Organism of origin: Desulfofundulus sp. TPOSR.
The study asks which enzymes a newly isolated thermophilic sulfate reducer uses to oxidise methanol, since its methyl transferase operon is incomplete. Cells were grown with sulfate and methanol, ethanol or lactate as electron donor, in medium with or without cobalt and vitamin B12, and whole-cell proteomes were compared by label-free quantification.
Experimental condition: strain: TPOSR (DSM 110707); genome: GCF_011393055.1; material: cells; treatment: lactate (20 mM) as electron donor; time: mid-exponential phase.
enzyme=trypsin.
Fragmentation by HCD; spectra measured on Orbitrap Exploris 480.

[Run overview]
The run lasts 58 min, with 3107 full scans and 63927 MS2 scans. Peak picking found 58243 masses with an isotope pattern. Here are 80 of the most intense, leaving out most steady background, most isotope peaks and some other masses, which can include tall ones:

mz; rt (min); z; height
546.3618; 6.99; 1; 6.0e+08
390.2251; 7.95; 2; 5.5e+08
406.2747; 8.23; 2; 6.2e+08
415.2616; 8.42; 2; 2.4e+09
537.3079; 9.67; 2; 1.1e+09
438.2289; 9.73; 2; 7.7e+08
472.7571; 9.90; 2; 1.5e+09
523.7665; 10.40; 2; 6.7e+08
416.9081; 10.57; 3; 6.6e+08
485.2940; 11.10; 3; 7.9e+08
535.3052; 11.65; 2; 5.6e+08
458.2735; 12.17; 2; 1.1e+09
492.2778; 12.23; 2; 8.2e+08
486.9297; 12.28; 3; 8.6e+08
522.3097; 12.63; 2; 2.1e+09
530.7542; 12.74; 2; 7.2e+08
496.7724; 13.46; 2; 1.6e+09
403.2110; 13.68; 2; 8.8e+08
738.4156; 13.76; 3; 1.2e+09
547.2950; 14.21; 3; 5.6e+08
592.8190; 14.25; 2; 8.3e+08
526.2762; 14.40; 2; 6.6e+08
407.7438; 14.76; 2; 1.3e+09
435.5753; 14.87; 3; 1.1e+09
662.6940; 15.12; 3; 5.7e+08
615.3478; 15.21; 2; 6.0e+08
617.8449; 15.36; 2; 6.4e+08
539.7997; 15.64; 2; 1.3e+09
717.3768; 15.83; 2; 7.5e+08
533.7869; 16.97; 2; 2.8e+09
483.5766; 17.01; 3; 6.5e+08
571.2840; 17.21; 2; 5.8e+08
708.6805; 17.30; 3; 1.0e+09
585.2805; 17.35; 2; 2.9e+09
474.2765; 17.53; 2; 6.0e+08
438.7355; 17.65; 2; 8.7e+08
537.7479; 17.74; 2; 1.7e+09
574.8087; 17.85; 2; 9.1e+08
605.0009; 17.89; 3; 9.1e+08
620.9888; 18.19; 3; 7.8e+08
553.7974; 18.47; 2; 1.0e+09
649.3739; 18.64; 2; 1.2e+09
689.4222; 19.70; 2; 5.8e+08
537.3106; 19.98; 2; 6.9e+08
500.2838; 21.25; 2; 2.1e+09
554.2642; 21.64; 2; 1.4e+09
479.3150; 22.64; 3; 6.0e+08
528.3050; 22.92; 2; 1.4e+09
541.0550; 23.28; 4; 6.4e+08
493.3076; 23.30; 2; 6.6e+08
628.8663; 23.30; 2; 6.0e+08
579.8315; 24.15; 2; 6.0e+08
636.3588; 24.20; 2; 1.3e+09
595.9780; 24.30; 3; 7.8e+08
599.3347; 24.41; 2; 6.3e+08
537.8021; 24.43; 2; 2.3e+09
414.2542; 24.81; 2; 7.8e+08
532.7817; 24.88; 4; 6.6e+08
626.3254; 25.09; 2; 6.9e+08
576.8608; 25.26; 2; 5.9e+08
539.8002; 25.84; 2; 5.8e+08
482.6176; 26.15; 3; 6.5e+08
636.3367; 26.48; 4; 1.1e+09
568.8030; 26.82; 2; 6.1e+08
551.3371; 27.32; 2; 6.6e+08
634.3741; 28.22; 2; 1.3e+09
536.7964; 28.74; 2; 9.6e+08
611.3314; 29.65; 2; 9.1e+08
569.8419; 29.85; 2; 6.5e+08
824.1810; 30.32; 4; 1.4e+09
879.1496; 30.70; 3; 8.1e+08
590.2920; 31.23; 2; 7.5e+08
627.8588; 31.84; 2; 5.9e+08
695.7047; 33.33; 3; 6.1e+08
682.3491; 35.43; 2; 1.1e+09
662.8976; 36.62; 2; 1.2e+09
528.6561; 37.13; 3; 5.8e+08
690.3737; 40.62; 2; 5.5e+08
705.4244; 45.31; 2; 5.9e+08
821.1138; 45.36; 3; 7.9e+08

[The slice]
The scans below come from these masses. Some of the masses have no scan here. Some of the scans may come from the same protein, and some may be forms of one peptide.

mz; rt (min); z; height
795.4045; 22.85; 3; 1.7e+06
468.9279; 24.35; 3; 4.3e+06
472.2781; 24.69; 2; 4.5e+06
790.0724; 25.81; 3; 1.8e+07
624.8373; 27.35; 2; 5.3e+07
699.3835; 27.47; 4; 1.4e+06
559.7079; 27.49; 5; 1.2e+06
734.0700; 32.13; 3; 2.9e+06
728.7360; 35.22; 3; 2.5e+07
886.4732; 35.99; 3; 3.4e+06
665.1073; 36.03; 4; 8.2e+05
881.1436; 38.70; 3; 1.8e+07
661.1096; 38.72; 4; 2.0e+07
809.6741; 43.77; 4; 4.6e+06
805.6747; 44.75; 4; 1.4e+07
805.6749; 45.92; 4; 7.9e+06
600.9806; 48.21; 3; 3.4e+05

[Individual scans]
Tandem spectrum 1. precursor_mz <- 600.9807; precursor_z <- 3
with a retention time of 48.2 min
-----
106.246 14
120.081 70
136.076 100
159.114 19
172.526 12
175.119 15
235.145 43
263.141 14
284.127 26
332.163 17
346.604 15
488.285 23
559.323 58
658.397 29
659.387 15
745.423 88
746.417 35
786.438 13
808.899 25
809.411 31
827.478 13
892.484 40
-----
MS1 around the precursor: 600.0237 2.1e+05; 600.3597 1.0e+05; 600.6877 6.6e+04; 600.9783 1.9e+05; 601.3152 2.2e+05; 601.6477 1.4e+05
Annotation:
mz,ion
175.119,y1 +R
488.285,y4 +EAL
559.323,y5 +A
658.397,y6 +V
745.423,y7 +S
892.484,y8 +F
263.141,b2 +YV
332.163,b3-H2O
235.145,a2
284.127,PDA internal
120.081,imm(F)
136.076,imm(Y)
Interpretation: YVSLPDAYFSVAEALR 90%

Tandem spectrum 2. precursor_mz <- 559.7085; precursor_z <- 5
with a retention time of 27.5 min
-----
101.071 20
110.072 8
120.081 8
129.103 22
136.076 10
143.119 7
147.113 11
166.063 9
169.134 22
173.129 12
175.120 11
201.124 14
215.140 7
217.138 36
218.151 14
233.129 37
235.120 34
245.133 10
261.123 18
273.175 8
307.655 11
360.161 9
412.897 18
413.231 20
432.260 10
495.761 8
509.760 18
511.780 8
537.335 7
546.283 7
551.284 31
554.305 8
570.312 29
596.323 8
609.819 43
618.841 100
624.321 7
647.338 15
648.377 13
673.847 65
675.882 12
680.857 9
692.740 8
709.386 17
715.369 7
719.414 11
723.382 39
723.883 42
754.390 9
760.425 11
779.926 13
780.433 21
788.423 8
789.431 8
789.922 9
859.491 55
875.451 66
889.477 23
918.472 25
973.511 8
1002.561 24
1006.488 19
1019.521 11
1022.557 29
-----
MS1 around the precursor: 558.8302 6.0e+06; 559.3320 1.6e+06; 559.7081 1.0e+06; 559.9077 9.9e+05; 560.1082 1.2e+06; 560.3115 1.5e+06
Annotation:
mz,ion
175.120,y1 +R
432.260,y3 +KE
273.175,y4^2 +I
788.423,y6 +NE
889.477,y7 +T
1002.561,y8 +I
570.312,y9^2 +H
618.841,y10^2 +P
412.897,y10^3
307.655,b5^2
509.760,b9^2
609.819,b11^2 +TV
673.847,b12^2 +Q
723.382,b13^2 +V
779.926,b14^2 +I
780.433,y13-NH3^2
551.284,b10-H2O^2
101.071,imm(Q)
110.072,imm(H)
136.076,imm(Y)
413.231,y10^3 M+1
723.883,b13^2 M+1
Interpretation: ERRGDYLGATVQVIPHITNEIKER 99%

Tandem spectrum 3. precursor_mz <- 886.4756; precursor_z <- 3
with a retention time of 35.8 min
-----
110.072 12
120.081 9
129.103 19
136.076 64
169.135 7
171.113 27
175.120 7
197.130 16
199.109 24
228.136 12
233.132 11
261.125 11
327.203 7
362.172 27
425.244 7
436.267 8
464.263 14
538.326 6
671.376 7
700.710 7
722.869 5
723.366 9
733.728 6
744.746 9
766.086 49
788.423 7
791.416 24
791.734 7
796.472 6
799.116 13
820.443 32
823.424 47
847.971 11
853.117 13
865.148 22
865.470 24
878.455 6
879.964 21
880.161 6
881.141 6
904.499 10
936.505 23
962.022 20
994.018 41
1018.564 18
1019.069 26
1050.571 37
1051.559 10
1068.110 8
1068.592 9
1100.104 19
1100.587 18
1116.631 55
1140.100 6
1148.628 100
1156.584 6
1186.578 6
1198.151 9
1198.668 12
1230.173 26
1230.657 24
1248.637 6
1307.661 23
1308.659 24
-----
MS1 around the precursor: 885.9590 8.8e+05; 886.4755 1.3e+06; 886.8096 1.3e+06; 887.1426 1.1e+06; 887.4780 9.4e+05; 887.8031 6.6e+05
Annotation:
mz,ion
175.120,y1 +R
823.424,y14^2
879.964,y15^2 +L
936.505,y16^2 +L
994.018,y17^2 +D
1050.571,y18^2 +I
1100.104,y19^2 +V
1148.628,y20^2 +P
766.086,y20^3
1230.173,y21^2 +Y
820.443,y21^3
199.109,b2 +TP
362.172,b3 +Y
671.376,b6 +PVI
788.423,y7-H2O
847.971,y15-CH4SO^2
962.022,y17-CH4SO^2
1018.564,y18-CH4SO^2
1116.631,y20-CH4SO^2
1140.100,y20-NH3^2
1198.151,y21-CH4SO^2
171.113,a2
169.135,PV-CO internal
197.130,PV internal
228.136,LGG internal
261.125,PY internal
425.244,PVID internal
538.326,PVIDL internal
136.076,imm(Y)
1019.069,y18-CH4SO^2 M+1
Interpretation: TPYPVIDLLPEQKELDRLGGTM(+15.99)R 90%

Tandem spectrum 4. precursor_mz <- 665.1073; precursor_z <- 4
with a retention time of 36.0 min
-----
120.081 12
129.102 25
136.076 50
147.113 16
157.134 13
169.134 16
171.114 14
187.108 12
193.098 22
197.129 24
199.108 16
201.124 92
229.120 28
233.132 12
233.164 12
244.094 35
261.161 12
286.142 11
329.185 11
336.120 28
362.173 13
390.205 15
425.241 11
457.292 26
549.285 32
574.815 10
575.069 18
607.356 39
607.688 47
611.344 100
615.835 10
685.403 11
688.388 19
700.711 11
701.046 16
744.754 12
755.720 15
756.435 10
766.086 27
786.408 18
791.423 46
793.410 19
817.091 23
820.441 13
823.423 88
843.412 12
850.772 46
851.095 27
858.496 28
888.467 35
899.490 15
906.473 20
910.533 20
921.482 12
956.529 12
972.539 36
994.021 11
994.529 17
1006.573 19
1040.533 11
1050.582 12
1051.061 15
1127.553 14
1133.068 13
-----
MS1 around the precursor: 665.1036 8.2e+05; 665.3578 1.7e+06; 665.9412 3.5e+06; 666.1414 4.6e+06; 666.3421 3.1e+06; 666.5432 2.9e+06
Same neutral mass as scan 3, in a different charge state and at about the same time. Shared peaks include scan 3's b2, b3, y14^2, y17^2, y20^3 and y21^3.
Annotation:
mz,ion
823.423,y14^2
549.285,y14^3
994.021,y17^2 +DLL
700.711,y18^3 +I
766.086,y20^3 +PV
574.815,y20^4
820.441,y21^3 +Y
199.108,b2 +TP
362.173,b3 +Y
786.408,b7
899.490,b8 +L
791.423,y14-CH4SO^2
171.114,a2
329.185,LGGT internal
425.241,PVID internal
136.076,imm(Y)
575.069,y20^4 M+1
701.046,y18^3 M+1
994.529,y17^2 M+1
Interpretation: TPYPVIDLLPEQKELDRLGGTM(+15.99)R 90%
Probable second peptide in the scan: GADLNGLAELVEK (2+, m/z 664.86): y1 147.113, b3 244.094, y6 688.388, y8 858.496, y9 972.539

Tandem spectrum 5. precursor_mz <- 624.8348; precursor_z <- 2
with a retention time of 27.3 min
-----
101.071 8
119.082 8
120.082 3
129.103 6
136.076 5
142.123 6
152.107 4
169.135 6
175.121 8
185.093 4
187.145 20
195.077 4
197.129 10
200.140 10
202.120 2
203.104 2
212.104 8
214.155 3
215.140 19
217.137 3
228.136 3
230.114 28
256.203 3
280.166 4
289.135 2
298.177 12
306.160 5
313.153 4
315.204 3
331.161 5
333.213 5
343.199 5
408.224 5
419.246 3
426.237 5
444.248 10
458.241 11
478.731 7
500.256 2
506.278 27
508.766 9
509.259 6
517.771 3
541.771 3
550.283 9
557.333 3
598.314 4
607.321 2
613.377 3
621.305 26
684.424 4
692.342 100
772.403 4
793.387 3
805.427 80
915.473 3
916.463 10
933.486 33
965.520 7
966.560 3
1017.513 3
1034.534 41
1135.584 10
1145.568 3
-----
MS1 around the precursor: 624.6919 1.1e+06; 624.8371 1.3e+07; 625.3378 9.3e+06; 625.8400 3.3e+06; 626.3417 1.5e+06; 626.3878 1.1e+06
Annotation:
mz,ion
175.121,y1 +R
306.160,y2 +M
419.246,y3 +I
506.278,y4 +S
621.305,y5 +D
692.342,y6 +A
805.427,y7 +I
933.486,y8 +Q
1034.534,y9 +T
517.771,y9^2
1135.584,y10 +T
215.140,b2 +LT
444.248,b4 +TQ
557.333,b5 +I
289.135,y2-NH3
915.473,y8-H2O
916.463,y8-NH3
458.241,y8-H2O^2
1017.513,y9-NH3
508.766,y9-H2O^2
509.259,y9-NH3^2
197.129,b2-H2O
298.177,b3-H2O
426.237,b4-H2O
187.145,a2
185.093,TT-H2O internal
202.120,TQ-CO internal
203.104,TT internal
212.104,TQ-H2O internal
230.114,TQ internal
313.153,TTQ-H2O internal
331.161,TTQ internal
343.199,TQI internal
101.071,imm(Q)
Interpretation: LTTQIADSIMR 99%

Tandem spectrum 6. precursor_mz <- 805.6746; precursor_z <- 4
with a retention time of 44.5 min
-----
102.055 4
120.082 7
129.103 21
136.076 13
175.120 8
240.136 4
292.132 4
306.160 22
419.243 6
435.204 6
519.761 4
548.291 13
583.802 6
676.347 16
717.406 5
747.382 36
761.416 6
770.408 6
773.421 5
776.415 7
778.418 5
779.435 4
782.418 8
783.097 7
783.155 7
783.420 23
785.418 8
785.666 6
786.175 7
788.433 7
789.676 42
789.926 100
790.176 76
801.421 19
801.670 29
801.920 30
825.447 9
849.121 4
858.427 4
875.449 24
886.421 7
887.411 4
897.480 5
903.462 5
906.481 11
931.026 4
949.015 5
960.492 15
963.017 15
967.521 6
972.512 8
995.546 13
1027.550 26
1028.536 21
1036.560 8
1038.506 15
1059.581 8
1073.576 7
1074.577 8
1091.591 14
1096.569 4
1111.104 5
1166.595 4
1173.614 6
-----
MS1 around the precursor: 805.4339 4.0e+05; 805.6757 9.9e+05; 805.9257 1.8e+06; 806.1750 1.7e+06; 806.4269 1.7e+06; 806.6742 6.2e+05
Annotation:
mz,ion
175.120,y1 +R
306.160,y2 +M
435.204,y3 +E
548.291,y4 +I
676.347,y5 +Q
747.382,y6 +A
875.449,y7 +Q
1038.506,y8 +Y
519.761,y8^2
1166.595,y9 +K
583.802,y9^2
967.521,y15^2
1111.104,y18^2 +SSI
886.421,b7
778.418,b13^2
906.481,b15^2 +QQ
963.017,b16^2 +I
1027.550,b17^2 +E
1091.591,b18^2 +K
782.418,b19^3 +Y
858.427,y7-NH3
897.480,b15-H2O^2
789.676,parent-CH4SO^4
801.421,parent-NH3^4
102.055,imm(E)
136.076,imm(Y)
789.926,parent-CH4SO^4 M+1
790.176,parent-CH4SO^4 M+2
801.670,parent-NH3^4 M+1
801.920,parent-NH3^4 M+2
Interpretation: M(+15.99)NLRPEEISSIIRQQIEKYQAQIEMR 99%

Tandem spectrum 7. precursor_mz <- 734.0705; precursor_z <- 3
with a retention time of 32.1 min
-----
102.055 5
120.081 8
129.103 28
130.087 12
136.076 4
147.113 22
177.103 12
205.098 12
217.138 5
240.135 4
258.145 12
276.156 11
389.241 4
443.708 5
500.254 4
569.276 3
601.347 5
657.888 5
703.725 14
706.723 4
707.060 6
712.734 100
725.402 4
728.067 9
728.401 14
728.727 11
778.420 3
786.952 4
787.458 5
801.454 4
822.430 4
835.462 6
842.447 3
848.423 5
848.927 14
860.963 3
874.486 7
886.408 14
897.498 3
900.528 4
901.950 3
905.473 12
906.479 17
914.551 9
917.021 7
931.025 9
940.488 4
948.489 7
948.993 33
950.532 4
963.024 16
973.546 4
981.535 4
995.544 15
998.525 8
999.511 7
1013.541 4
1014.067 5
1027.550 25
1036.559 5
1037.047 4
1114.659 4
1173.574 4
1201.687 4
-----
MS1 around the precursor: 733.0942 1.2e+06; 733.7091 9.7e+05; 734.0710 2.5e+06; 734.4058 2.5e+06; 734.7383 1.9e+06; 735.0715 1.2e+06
Relative to scan 6, this peptide measures about 1019.48 Da lighter. Recurring here: that scan's b7, b13^2, b15^2, b16^2 and b17^2. Shifted by that mass: that scan's y9 to 147.113 (y1 here).
Annotation:
mz,ion
147.113,y1 +K
276.156,y2 +E
389.241,y3 +I
801.454,y6 +RQQ
914.551,y7 +I
1114.659,y9 +SI
1201.687,y10 +S
601.347,y10^2
657.888,y11^2 +I
835.462,y14^2 +PEE
886.408,b7
443.708,b7^2
999.511,b8 +I
500.254,b8^2
1173.574,b10 +SS
778.420,b13^2 +IIR
842.447,b14^2 +Q
906.479,b15^2 +Q
963.024,b16^2 +I
1027.550,b17^2 +E
129.103,y1-H2O
130.087,y1-NH3
258.145,y2-H2O
897.498,y7-NH3
712.734,parent-CH4SO^3
728.067,parent-H2O^3
728.401,parent-NH3^3
102.055,imm(E)
Interpretation: M(+15.99)NLRPEEISSIIRQQIEK 99%

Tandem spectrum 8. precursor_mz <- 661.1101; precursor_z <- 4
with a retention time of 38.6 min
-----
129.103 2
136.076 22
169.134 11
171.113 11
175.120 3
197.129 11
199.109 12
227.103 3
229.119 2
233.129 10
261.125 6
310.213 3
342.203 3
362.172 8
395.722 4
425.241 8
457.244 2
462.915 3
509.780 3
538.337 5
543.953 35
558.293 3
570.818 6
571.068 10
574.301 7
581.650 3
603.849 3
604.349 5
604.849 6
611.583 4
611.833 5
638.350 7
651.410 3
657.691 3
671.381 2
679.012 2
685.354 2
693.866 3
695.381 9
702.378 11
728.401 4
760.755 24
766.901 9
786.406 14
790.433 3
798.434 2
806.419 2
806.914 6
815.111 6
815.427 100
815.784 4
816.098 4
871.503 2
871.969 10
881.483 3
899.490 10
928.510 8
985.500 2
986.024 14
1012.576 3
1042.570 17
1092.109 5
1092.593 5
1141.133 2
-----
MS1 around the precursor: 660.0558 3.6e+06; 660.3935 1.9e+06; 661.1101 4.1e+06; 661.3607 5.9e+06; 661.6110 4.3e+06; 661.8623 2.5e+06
Relative to scan 4, this peptide measures about 15.99 Da lighter. Recurring here: that scan's b2, b3, b7 and b8. Moved by the same mass, divided by the ion's charge: that scan's y14^2 to 815.427, y14^3 to 543.953, y17^2 to 986.024, y18^3 to 695.381, y20^3 to 760.755.
Annotation:
mz,ion
175.120,y1 +R
790.433,y7
395.722,y7^2
509.780,y9^2 +LD
574.301,y10^2 +E
638.350,y11^2 +K
702.378,y12^2 +Q
766.901,y13^2 +E
815.427,y14^2 +P
543.953,y14^3
871.969,y15^2 +L
581.650,y15^3
928.510,y16^2 +L
986.024,y17^2 +D
657.691,y17^3
1042.570,y18^2 +I
695.381,y18^3
1092.109,y19^2 +V
728.401,y19^3
760.755,y20^3 +P
570.818,y20^4
815.111,y21^3 +Y
611.583,y21^4
199.109,b2 +TP
362.172,b3 +Y
558.293,b5 +PV
671.381,b6 +I
786.406,b7 +D
899.490,b8 +L
1012.576,b9 +L
693.866,y12-NH3^2
806.419,y14-H2O^2
806.914,y14-NH3^2
881.483,b8-H2O
171.113,a2
169.134,PV-CO internal
197.129,PV internal
227.103,PE internal
229.119,ID internal
233.129,PY-CO internal
261.125,PY internal
310.213,PVI internal
342.203,IDL internal
425.241,PVID internal
457.244,PYPV internal
651.410,PVIDLL internal
685.354,PYPVID internal
136.076,imm(Y)
571.068,y20^4 M+1
611.833,y21^4 M+1
Interpretation: TPYPVIDLLPEQKELDRLGGTMR 99%

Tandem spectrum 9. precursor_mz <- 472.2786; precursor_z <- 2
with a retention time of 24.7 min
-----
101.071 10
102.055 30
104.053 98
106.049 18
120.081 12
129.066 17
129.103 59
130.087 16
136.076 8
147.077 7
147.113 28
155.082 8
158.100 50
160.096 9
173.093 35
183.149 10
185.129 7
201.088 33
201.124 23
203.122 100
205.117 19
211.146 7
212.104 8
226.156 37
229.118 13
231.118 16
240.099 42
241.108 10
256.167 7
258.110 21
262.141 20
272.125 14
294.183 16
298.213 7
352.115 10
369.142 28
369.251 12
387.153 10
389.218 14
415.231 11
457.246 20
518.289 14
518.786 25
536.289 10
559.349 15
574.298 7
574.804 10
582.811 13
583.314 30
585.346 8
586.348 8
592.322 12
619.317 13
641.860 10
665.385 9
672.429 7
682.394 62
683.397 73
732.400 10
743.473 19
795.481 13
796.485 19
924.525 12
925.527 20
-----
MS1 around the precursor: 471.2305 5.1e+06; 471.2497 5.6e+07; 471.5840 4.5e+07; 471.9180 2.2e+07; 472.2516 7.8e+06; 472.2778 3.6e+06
Annotation:
mz,ion
262.141,y2 +KD
559.349,y5 +ALI
672.429,y6 +L
743.473,y7 +A
201.088,b2 +AE
272.125,b3 +A
173.093,a2
102.055,imm(E)
Interpretation: AEALALIKD 90%
Probable second peptide in the scan: MVEQELPKYFK (3+, m/z 471.25): y1 147.113, b2 231.118, y2 294.183, y3 457.246, y4 585.346, y5 682.394, y6 795.481, y7 924.525

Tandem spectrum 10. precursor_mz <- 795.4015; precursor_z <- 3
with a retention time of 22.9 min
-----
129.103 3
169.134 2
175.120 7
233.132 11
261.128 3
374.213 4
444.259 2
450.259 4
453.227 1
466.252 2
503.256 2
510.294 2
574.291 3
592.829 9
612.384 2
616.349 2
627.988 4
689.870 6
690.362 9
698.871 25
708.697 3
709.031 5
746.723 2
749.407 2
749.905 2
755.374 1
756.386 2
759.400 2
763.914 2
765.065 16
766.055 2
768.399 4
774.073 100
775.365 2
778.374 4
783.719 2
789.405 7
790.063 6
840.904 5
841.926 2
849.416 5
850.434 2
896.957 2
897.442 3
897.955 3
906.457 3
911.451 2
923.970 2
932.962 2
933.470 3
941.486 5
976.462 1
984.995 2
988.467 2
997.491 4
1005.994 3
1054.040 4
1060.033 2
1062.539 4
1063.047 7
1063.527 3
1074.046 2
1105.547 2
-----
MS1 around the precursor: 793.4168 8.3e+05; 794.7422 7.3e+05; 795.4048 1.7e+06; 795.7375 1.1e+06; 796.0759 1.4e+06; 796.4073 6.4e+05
Annotation:
mz,ion
175.120,y1 +R
444.259,y4 +TPA
450.259,y8^2
592.829,y10^2 +RE
698.871,y12^2 +PD
756.386,y13^2 +D
849.416,y15^2 +GE
941.486,y17^2 +AI
1005.994,y18^2 +E
1062.539,y19^2 +L
708.697,y19^3
261.128,b2 +M(+15.99)I
374.213,b3 +L
503.256,b4 +E
574.291,b5 +A
988.467,b9
906.457,b16^2
1105.547,b20^2
689.870,y12-H2O^2
690.362,y12-NH3^2
840.904,y15-NH3^2
896.957,y16-H2O^2
932.962,y17-NH3^2
997.491,y18-NH3^2
1054.040,y19-NH3^2
510.294,b5-CH4SO
897.442,b16-H2O^2
233.132,a2
774.073,parent-CH4SO^3
789.405,parent-H2O^3
709.031,y19^3 M+1
933.470,y17-NH3^2 M+1
1063.047,y19^2 M+1
Interpretation: M(+15.99)ILEAIGEDPDREGLRETPAR 99%

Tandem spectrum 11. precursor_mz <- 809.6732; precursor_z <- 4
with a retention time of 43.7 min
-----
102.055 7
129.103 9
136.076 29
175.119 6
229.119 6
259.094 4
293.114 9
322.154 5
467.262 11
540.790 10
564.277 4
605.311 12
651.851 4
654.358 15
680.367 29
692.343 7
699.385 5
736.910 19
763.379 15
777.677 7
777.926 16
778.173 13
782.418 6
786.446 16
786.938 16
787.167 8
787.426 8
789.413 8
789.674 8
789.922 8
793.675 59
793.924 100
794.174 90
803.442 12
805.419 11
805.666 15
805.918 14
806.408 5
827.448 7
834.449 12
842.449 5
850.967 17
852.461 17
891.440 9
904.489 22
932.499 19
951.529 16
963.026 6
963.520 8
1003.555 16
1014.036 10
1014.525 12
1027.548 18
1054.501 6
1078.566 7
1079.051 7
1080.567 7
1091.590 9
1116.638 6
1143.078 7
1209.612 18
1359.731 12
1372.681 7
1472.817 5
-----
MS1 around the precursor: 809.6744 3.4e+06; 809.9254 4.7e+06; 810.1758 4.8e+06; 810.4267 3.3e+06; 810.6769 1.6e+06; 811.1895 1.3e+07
Compared with scan 6, this peptide measures about 15.99 Da heavier. Shared peaks include scan 6's b16^2, b17^2, b18^2, b19^3 and y1. Shifted by that mass: scan 6's y2 to 322.154, y4 to 564.277, y5 to 692.343, y6 to 763.379, y7 to 891.440.
Annotation:
mz,ion
175.119,y1 +R
322.154,y2 +M(+15.99)
564.277,y4 +IE
692.343,y5 +Q
763.379,y6 +A
891.440,y7 +Q
1054.501,y8 +Y
842.449,b14^2
963.026,b16^2 +QI
1027.548,b17^2 +E
1091.590,b18^2 +K
782.418,b19^3 +Y
699.385,y6-CH4SO
793.675,parent-CH4SO^4
805.419,parent-NH3^4
102.055,imm(E)
136.076,imm(Y)
793.924,parent-CH4SO^4 M+1
794.174,parent-CH4SO^4 M+2
805.666,parent-NH3^4 M+1
805.918,parent-NH3^4 M+2
963.520,b16^2 M+1
Interpretation: M(+15.99)NLRPEEISSIIRQQIEKYQAQIEM(+15.99)R 90%

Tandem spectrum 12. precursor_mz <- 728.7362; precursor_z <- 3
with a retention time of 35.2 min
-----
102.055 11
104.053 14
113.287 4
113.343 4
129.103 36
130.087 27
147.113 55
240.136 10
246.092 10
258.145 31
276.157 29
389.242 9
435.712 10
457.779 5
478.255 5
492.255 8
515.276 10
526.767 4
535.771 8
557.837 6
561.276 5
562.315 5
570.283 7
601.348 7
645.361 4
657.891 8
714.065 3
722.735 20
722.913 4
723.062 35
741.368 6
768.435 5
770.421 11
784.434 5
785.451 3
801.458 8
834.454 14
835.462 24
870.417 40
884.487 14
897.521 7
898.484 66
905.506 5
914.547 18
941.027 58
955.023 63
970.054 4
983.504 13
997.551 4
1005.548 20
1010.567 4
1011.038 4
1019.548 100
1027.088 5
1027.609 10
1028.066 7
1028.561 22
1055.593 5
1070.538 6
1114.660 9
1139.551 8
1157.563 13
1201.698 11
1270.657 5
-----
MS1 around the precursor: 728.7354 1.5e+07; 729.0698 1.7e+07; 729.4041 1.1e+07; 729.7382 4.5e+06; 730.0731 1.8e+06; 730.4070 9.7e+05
Compared with scan 7, the neutral mass is about 16.00 Da lighter. Recurring here: scan 7's y3, y6, y7, y9, y10, y10^2, y11^2 and y14^2. Moved by the same mass, divided by the ion's charge: that scan's b7 to 870.417, b7^2 to 435.712, b8 to 983.504, b8^2 to 492.255, b10 to 1157.563.
Annotation:
mz,ion
147.113,y1 +K
276.157,y2 +E
389.242,y3 +I
645.361,y5 +QQ
801.458,y6 +R
914.547,y7 +I
457.779,y7^2
1114.660,y9 +SI
557.837,y9^2
1201.698,y10 +S
601.348,y10^2
657.891,y11^2 +I
835.462,y14^2 +PEE
970.054,y16^2 +LR
1027.088,y17^2 +N
246.092,b2 +MN
515.276,b4 +LR
258.145,b4^2
741.368,b6 +PE
870.417,b7 +E
435.712,b7^2
983.504,b8 +I
492.255,b8^2
1070.538,b9 +S
535.771,b9^2
1157.563,b10 +S
1270.657,b11 +I
770.421,b13^2 +IR
834.454,b14^2 +Q
898.484,b15^2 +Q
955.023,b16^2 +I
1019.548,b17^2 +E
129.103,y1-H2O
130.087,y1-NH3
784.434,y6-NH3
897.521,y7-NH3
526.767,b9-H2O^2
1139.551,b10-H2O
570.283,b10-H2O^2
1011.038,b17-NH3^2
722.735,parent-H2O^3
723.062,parent-NH3^3
102.055,imm(E)
104.053,imm(M)
Interpretation: MNLRPEEISSIIRQQIEK 99%

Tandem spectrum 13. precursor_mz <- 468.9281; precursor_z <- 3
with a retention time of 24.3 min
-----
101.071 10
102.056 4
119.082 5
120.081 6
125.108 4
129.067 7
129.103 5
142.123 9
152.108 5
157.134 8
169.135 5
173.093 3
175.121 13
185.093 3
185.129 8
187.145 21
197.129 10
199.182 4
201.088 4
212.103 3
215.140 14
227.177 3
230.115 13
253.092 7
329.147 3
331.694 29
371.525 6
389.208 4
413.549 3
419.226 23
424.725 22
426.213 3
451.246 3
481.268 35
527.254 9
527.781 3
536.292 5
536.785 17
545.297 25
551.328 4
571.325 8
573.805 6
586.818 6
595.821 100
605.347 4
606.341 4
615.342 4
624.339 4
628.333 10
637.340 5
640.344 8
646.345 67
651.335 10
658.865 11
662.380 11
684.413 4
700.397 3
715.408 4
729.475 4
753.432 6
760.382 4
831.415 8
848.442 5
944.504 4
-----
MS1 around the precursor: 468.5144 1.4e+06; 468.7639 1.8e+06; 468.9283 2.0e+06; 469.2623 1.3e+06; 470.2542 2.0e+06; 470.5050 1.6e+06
Compared with scan 5, this peptide measures about 156.11 Da heavier. The peaks in common include that scan's b2 and y1. Shifted by that mass, divided by the ion's charge: that scan's y4 to 662.380 (y5 here), y6 to 848.442 (y7 here), y9^2 to 595.821 (y10^2 here).
Annotation:
mz,ion
175.121,y1 +R
662.380,y5
331.694,y5^2
389.208,y6^2 +D
848.442,y7 +A
424.725,y7^2
481.268,y8^2 +I
545.297,y9^2 +Q
595.821,y10^2 +T
646.345,y11^2 +T
215.140,b2 +LT
760.382,y6-NH3
831.415,y7-NH3
944.504,y8-NH3
536.292,y9-H2O^2
536.785,y9-NH3^2
586.818,y10-H2O^2
637.340,y11-H2O^2
197.129,b2-H2O
187.145,a2
157.134,IA-CO internal
185.129,IA internal
212.103,TQ-H2O internal
230.115,TQ internal
101.071,imm(Q)
Interpretation: LTTQIADSIMRR 99%

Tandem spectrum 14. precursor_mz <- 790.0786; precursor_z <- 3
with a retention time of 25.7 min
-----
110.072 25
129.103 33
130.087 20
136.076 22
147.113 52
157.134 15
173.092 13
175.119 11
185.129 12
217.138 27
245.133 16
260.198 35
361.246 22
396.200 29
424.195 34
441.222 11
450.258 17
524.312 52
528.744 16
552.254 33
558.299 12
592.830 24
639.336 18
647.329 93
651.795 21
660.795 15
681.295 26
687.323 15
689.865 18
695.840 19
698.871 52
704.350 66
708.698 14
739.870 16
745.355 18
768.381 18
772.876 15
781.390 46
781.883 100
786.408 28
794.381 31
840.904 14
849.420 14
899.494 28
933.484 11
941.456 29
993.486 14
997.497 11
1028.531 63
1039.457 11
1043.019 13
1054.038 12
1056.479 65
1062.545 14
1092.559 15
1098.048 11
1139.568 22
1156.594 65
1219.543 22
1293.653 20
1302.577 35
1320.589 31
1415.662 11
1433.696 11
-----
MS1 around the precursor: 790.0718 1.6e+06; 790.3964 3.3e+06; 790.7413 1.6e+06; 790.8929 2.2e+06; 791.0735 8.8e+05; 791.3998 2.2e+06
Relative to scan 10, the neutral mass is about 15.97 Da lighter. Shared peaks include that scan's y1, y8^2, y10^2, y12^2, y15^2, y19^2 and y19^3.
Annotation:
mz,ion
175.119,y1 +R
450.258,y8^2
592.830,y10^2 +RE
698.871,y12^2 +PD
849.420,y15^2 +GED
1062.545,y19^2
708.698,y19^3
245.133,b2 +MI
558.299,b5 +LEA
689.865,y12-H2O^2
840.904,y15-NH3^2
997.497,y18-NH3^2
1054.038,y19-NH3^2
217.138,a2
Interpretation: MILEAIGEDPDREGLRETPAR 90%

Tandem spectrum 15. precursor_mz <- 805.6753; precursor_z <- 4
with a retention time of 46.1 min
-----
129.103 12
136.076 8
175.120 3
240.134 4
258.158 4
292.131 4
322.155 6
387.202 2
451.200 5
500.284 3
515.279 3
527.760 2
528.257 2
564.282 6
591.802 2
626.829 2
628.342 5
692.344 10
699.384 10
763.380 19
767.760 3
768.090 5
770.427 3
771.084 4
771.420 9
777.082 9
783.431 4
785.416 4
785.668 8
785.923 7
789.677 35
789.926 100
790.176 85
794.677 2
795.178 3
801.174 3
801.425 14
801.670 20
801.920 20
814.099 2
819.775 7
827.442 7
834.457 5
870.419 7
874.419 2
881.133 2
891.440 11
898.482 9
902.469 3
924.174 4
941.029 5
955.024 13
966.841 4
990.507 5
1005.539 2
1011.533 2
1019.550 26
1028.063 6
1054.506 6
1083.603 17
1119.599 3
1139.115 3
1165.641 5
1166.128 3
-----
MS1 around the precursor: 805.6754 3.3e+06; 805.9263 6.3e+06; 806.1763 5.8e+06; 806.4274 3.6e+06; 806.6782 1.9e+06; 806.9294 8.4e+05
Compared with scan 11, the neutral mass is about 15.99 Da lighter. Recurring here: scan 11's y1, y2, y4, y5, y6, y7 and y8. Shifted by that mass, divided by the ion's charge: scan 11's b14^2 to 834.457, b16^2 to 955.024, b17^2 to 1019.550, b18^2 to 1083.603, b19^3 to 777.082.
Annotation:
mz,ion
175.120,y1 +R
322.155,y2 +M(+15.99)
451.200,y3 +E
564.282,y4 +I
692.344,y5 +Q
763.380,y6 +A
891.440,y7 +Q
1054.506,y8 +Y
527.760,y8^2
591.802,y9^2 +K
902.469,y22^3
515.279,b4
870.419,b7 +PEE
770.427,b13^2
834.457,b14^2 +Q
898.482,b15^2 +Q
955.024,b16^2 +I
1019.550,b17^2 +E
1083.603,b18^2 +K
777.082,b19^3 +Y
819.775,b20^3 +Q
966.841,b24^3
258.158,y2-CH4SO
387.202,y3-CH4SO
500.284,y4-CH4SO
628.342,y5-CH4SO
699.384,y6-CH4SO
827.442,y7-CH4SO
874.419,y7-NH3
990.507,y8-CH4SO
626.829,b11-H2O^2
789.677,parent-CH4SO^4
801.174,parent-H2O^4
801.425,parent-NH3^4
136.076,imm(Y)
528.257,y8^2 M+1
789.926,parent-CH4SO^4 M+1
790.176,parent-CH4SO^4 M+2
801.670,parent-NH3^4 M+1
801.920,parent-NH3^4 M+2
Interpretation: MNLRPEEISSIIRQQIEKYQAQIEM(+15.99)R 99%

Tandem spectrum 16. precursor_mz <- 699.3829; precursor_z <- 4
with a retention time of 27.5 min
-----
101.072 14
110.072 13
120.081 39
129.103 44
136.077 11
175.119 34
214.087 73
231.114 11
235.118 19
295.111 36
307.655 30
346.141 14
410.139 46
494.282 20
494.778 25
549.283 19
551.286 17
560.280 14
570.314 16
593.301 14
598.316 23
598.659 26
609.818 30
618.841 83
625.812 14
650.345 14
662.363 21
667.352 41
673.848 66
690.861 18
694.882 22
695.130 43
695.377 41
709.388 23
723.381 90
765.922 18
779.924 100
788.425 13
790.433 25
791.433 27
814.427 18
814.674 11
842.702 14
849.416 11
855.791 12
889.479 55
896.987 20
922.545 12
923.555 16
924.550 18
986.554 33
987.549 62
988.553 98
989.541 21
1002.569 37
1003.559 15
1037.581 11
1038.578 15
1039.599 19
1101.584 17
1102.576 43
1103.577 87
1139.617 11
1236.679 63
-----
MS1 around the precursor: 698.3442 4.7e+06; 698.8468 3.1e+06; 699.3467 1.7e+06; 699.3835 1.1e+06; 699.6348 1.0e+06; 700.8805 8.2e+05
Same neutral mass as scan 2, at another charge and at about the same time. The peaks in common include scan 2's b13^2, b14^2, y1, y6, y7, y8, y9^2 and y10^2.
Annotation:
mz,ion
175.119,y1 +R
788.425,y6
889.479,y7 +T
1002.569,y8 +I
1139.617,y9 +H
570.314,y9^2
1236.679,y10 +P
618.841,y10^2
307.655,b5^2
560.280,b10^2
609.818,b11^2 +V
673.848,b12^2 +Q
723.381,b13^2 +V
779.924,b14^2 +I
896.987,b16^2 +PH
598.316,b16^3
694.882,parent-H2O^4
695.130,parent-NH3^4
101.072,imm(Q)
110.072,imm(H)
136.077,imm(Y)
695.377,parent-NH3^4 M+1
Interpretation: ERRGDYLGATVQVIPHITNEIKER 90%

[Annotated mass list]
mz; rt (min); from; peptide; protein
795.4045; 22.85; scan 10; M(+15.99)ILEAIGEDPDREGLRETPAR; folE
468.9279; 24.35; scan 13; LTTQIADSIMRR; folE
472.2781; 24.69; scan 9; AEALALIKD; folE
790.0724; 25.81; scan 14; MILEAIGEDPDREGLRETPAR; folE
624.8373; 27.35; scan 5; LTTQIADSIMR; folE
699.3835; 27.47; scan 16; ERRGDYLGATVQVIPHITNEIKER; pyrG
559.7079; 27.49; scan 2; ERRGDYLGATVQVIPHITNEIKER; pyrG
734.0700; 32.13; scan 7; M(+15.99)NLRPEEISSIIRQQIEK; atpA
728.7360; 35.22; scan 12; MNLRPEEISSIIRQQIEK; atpA
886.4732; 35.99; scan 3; TPYPVIDLLPEQKELDRLGGTM(+15.99)R; pyrG
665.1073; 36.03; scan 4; TPYPVIDLLPEQKELDRLGGTM(+15.99)R; pyrG
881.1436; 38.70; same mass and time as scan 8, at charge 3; TPYPVIDLLPEQKELDRLGGTMR; pyrG
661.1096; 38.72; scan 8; TPYPVIDLLPEQKELDRLGGTMR; pyrG
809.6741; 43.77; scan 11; M(+15.99)NLRPEEISSIIRQQIEKYQAQIEM(+15.99)R; atpA
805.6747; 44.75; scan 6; M(+15.99)NLRPEEISSIIRQQIEKYQAQIEMR; atpA
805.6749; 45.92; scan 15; MNLRPEEISSIIRQQIEKYQAQIEM(+15.99)R; atpA
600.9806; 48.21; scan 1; YVSLPDAYFSVAEALR; pyrG

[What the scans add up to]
- Scans 1, 2, 3, 4, 8 and 16: 3 peptides of CTP synthase (pyrG, A0A1M6KBS1, Desulfofundulus thermosubterraneus). These scans cover residues 102-125, 299-314 and 410-432 of its 536 residues.
- Scans 5, 9, 10, 13 and 14: 4 peptides of GTP cyclohydrolase 1 (folE, A0A1M6DG92, Desulfofundulus thermosubterraneus). These scans cover residues 13-33, 121-132 and 178-186 of its 186 residues.
- Scans 6, 7, 11, 12 and 15: 2 peptides of ATP synthase subunit alpha (atpA, A0A6N7IV09, Desulfofundulus thermobenzoicus). These scans cover residues 1-26 of its 511 residues.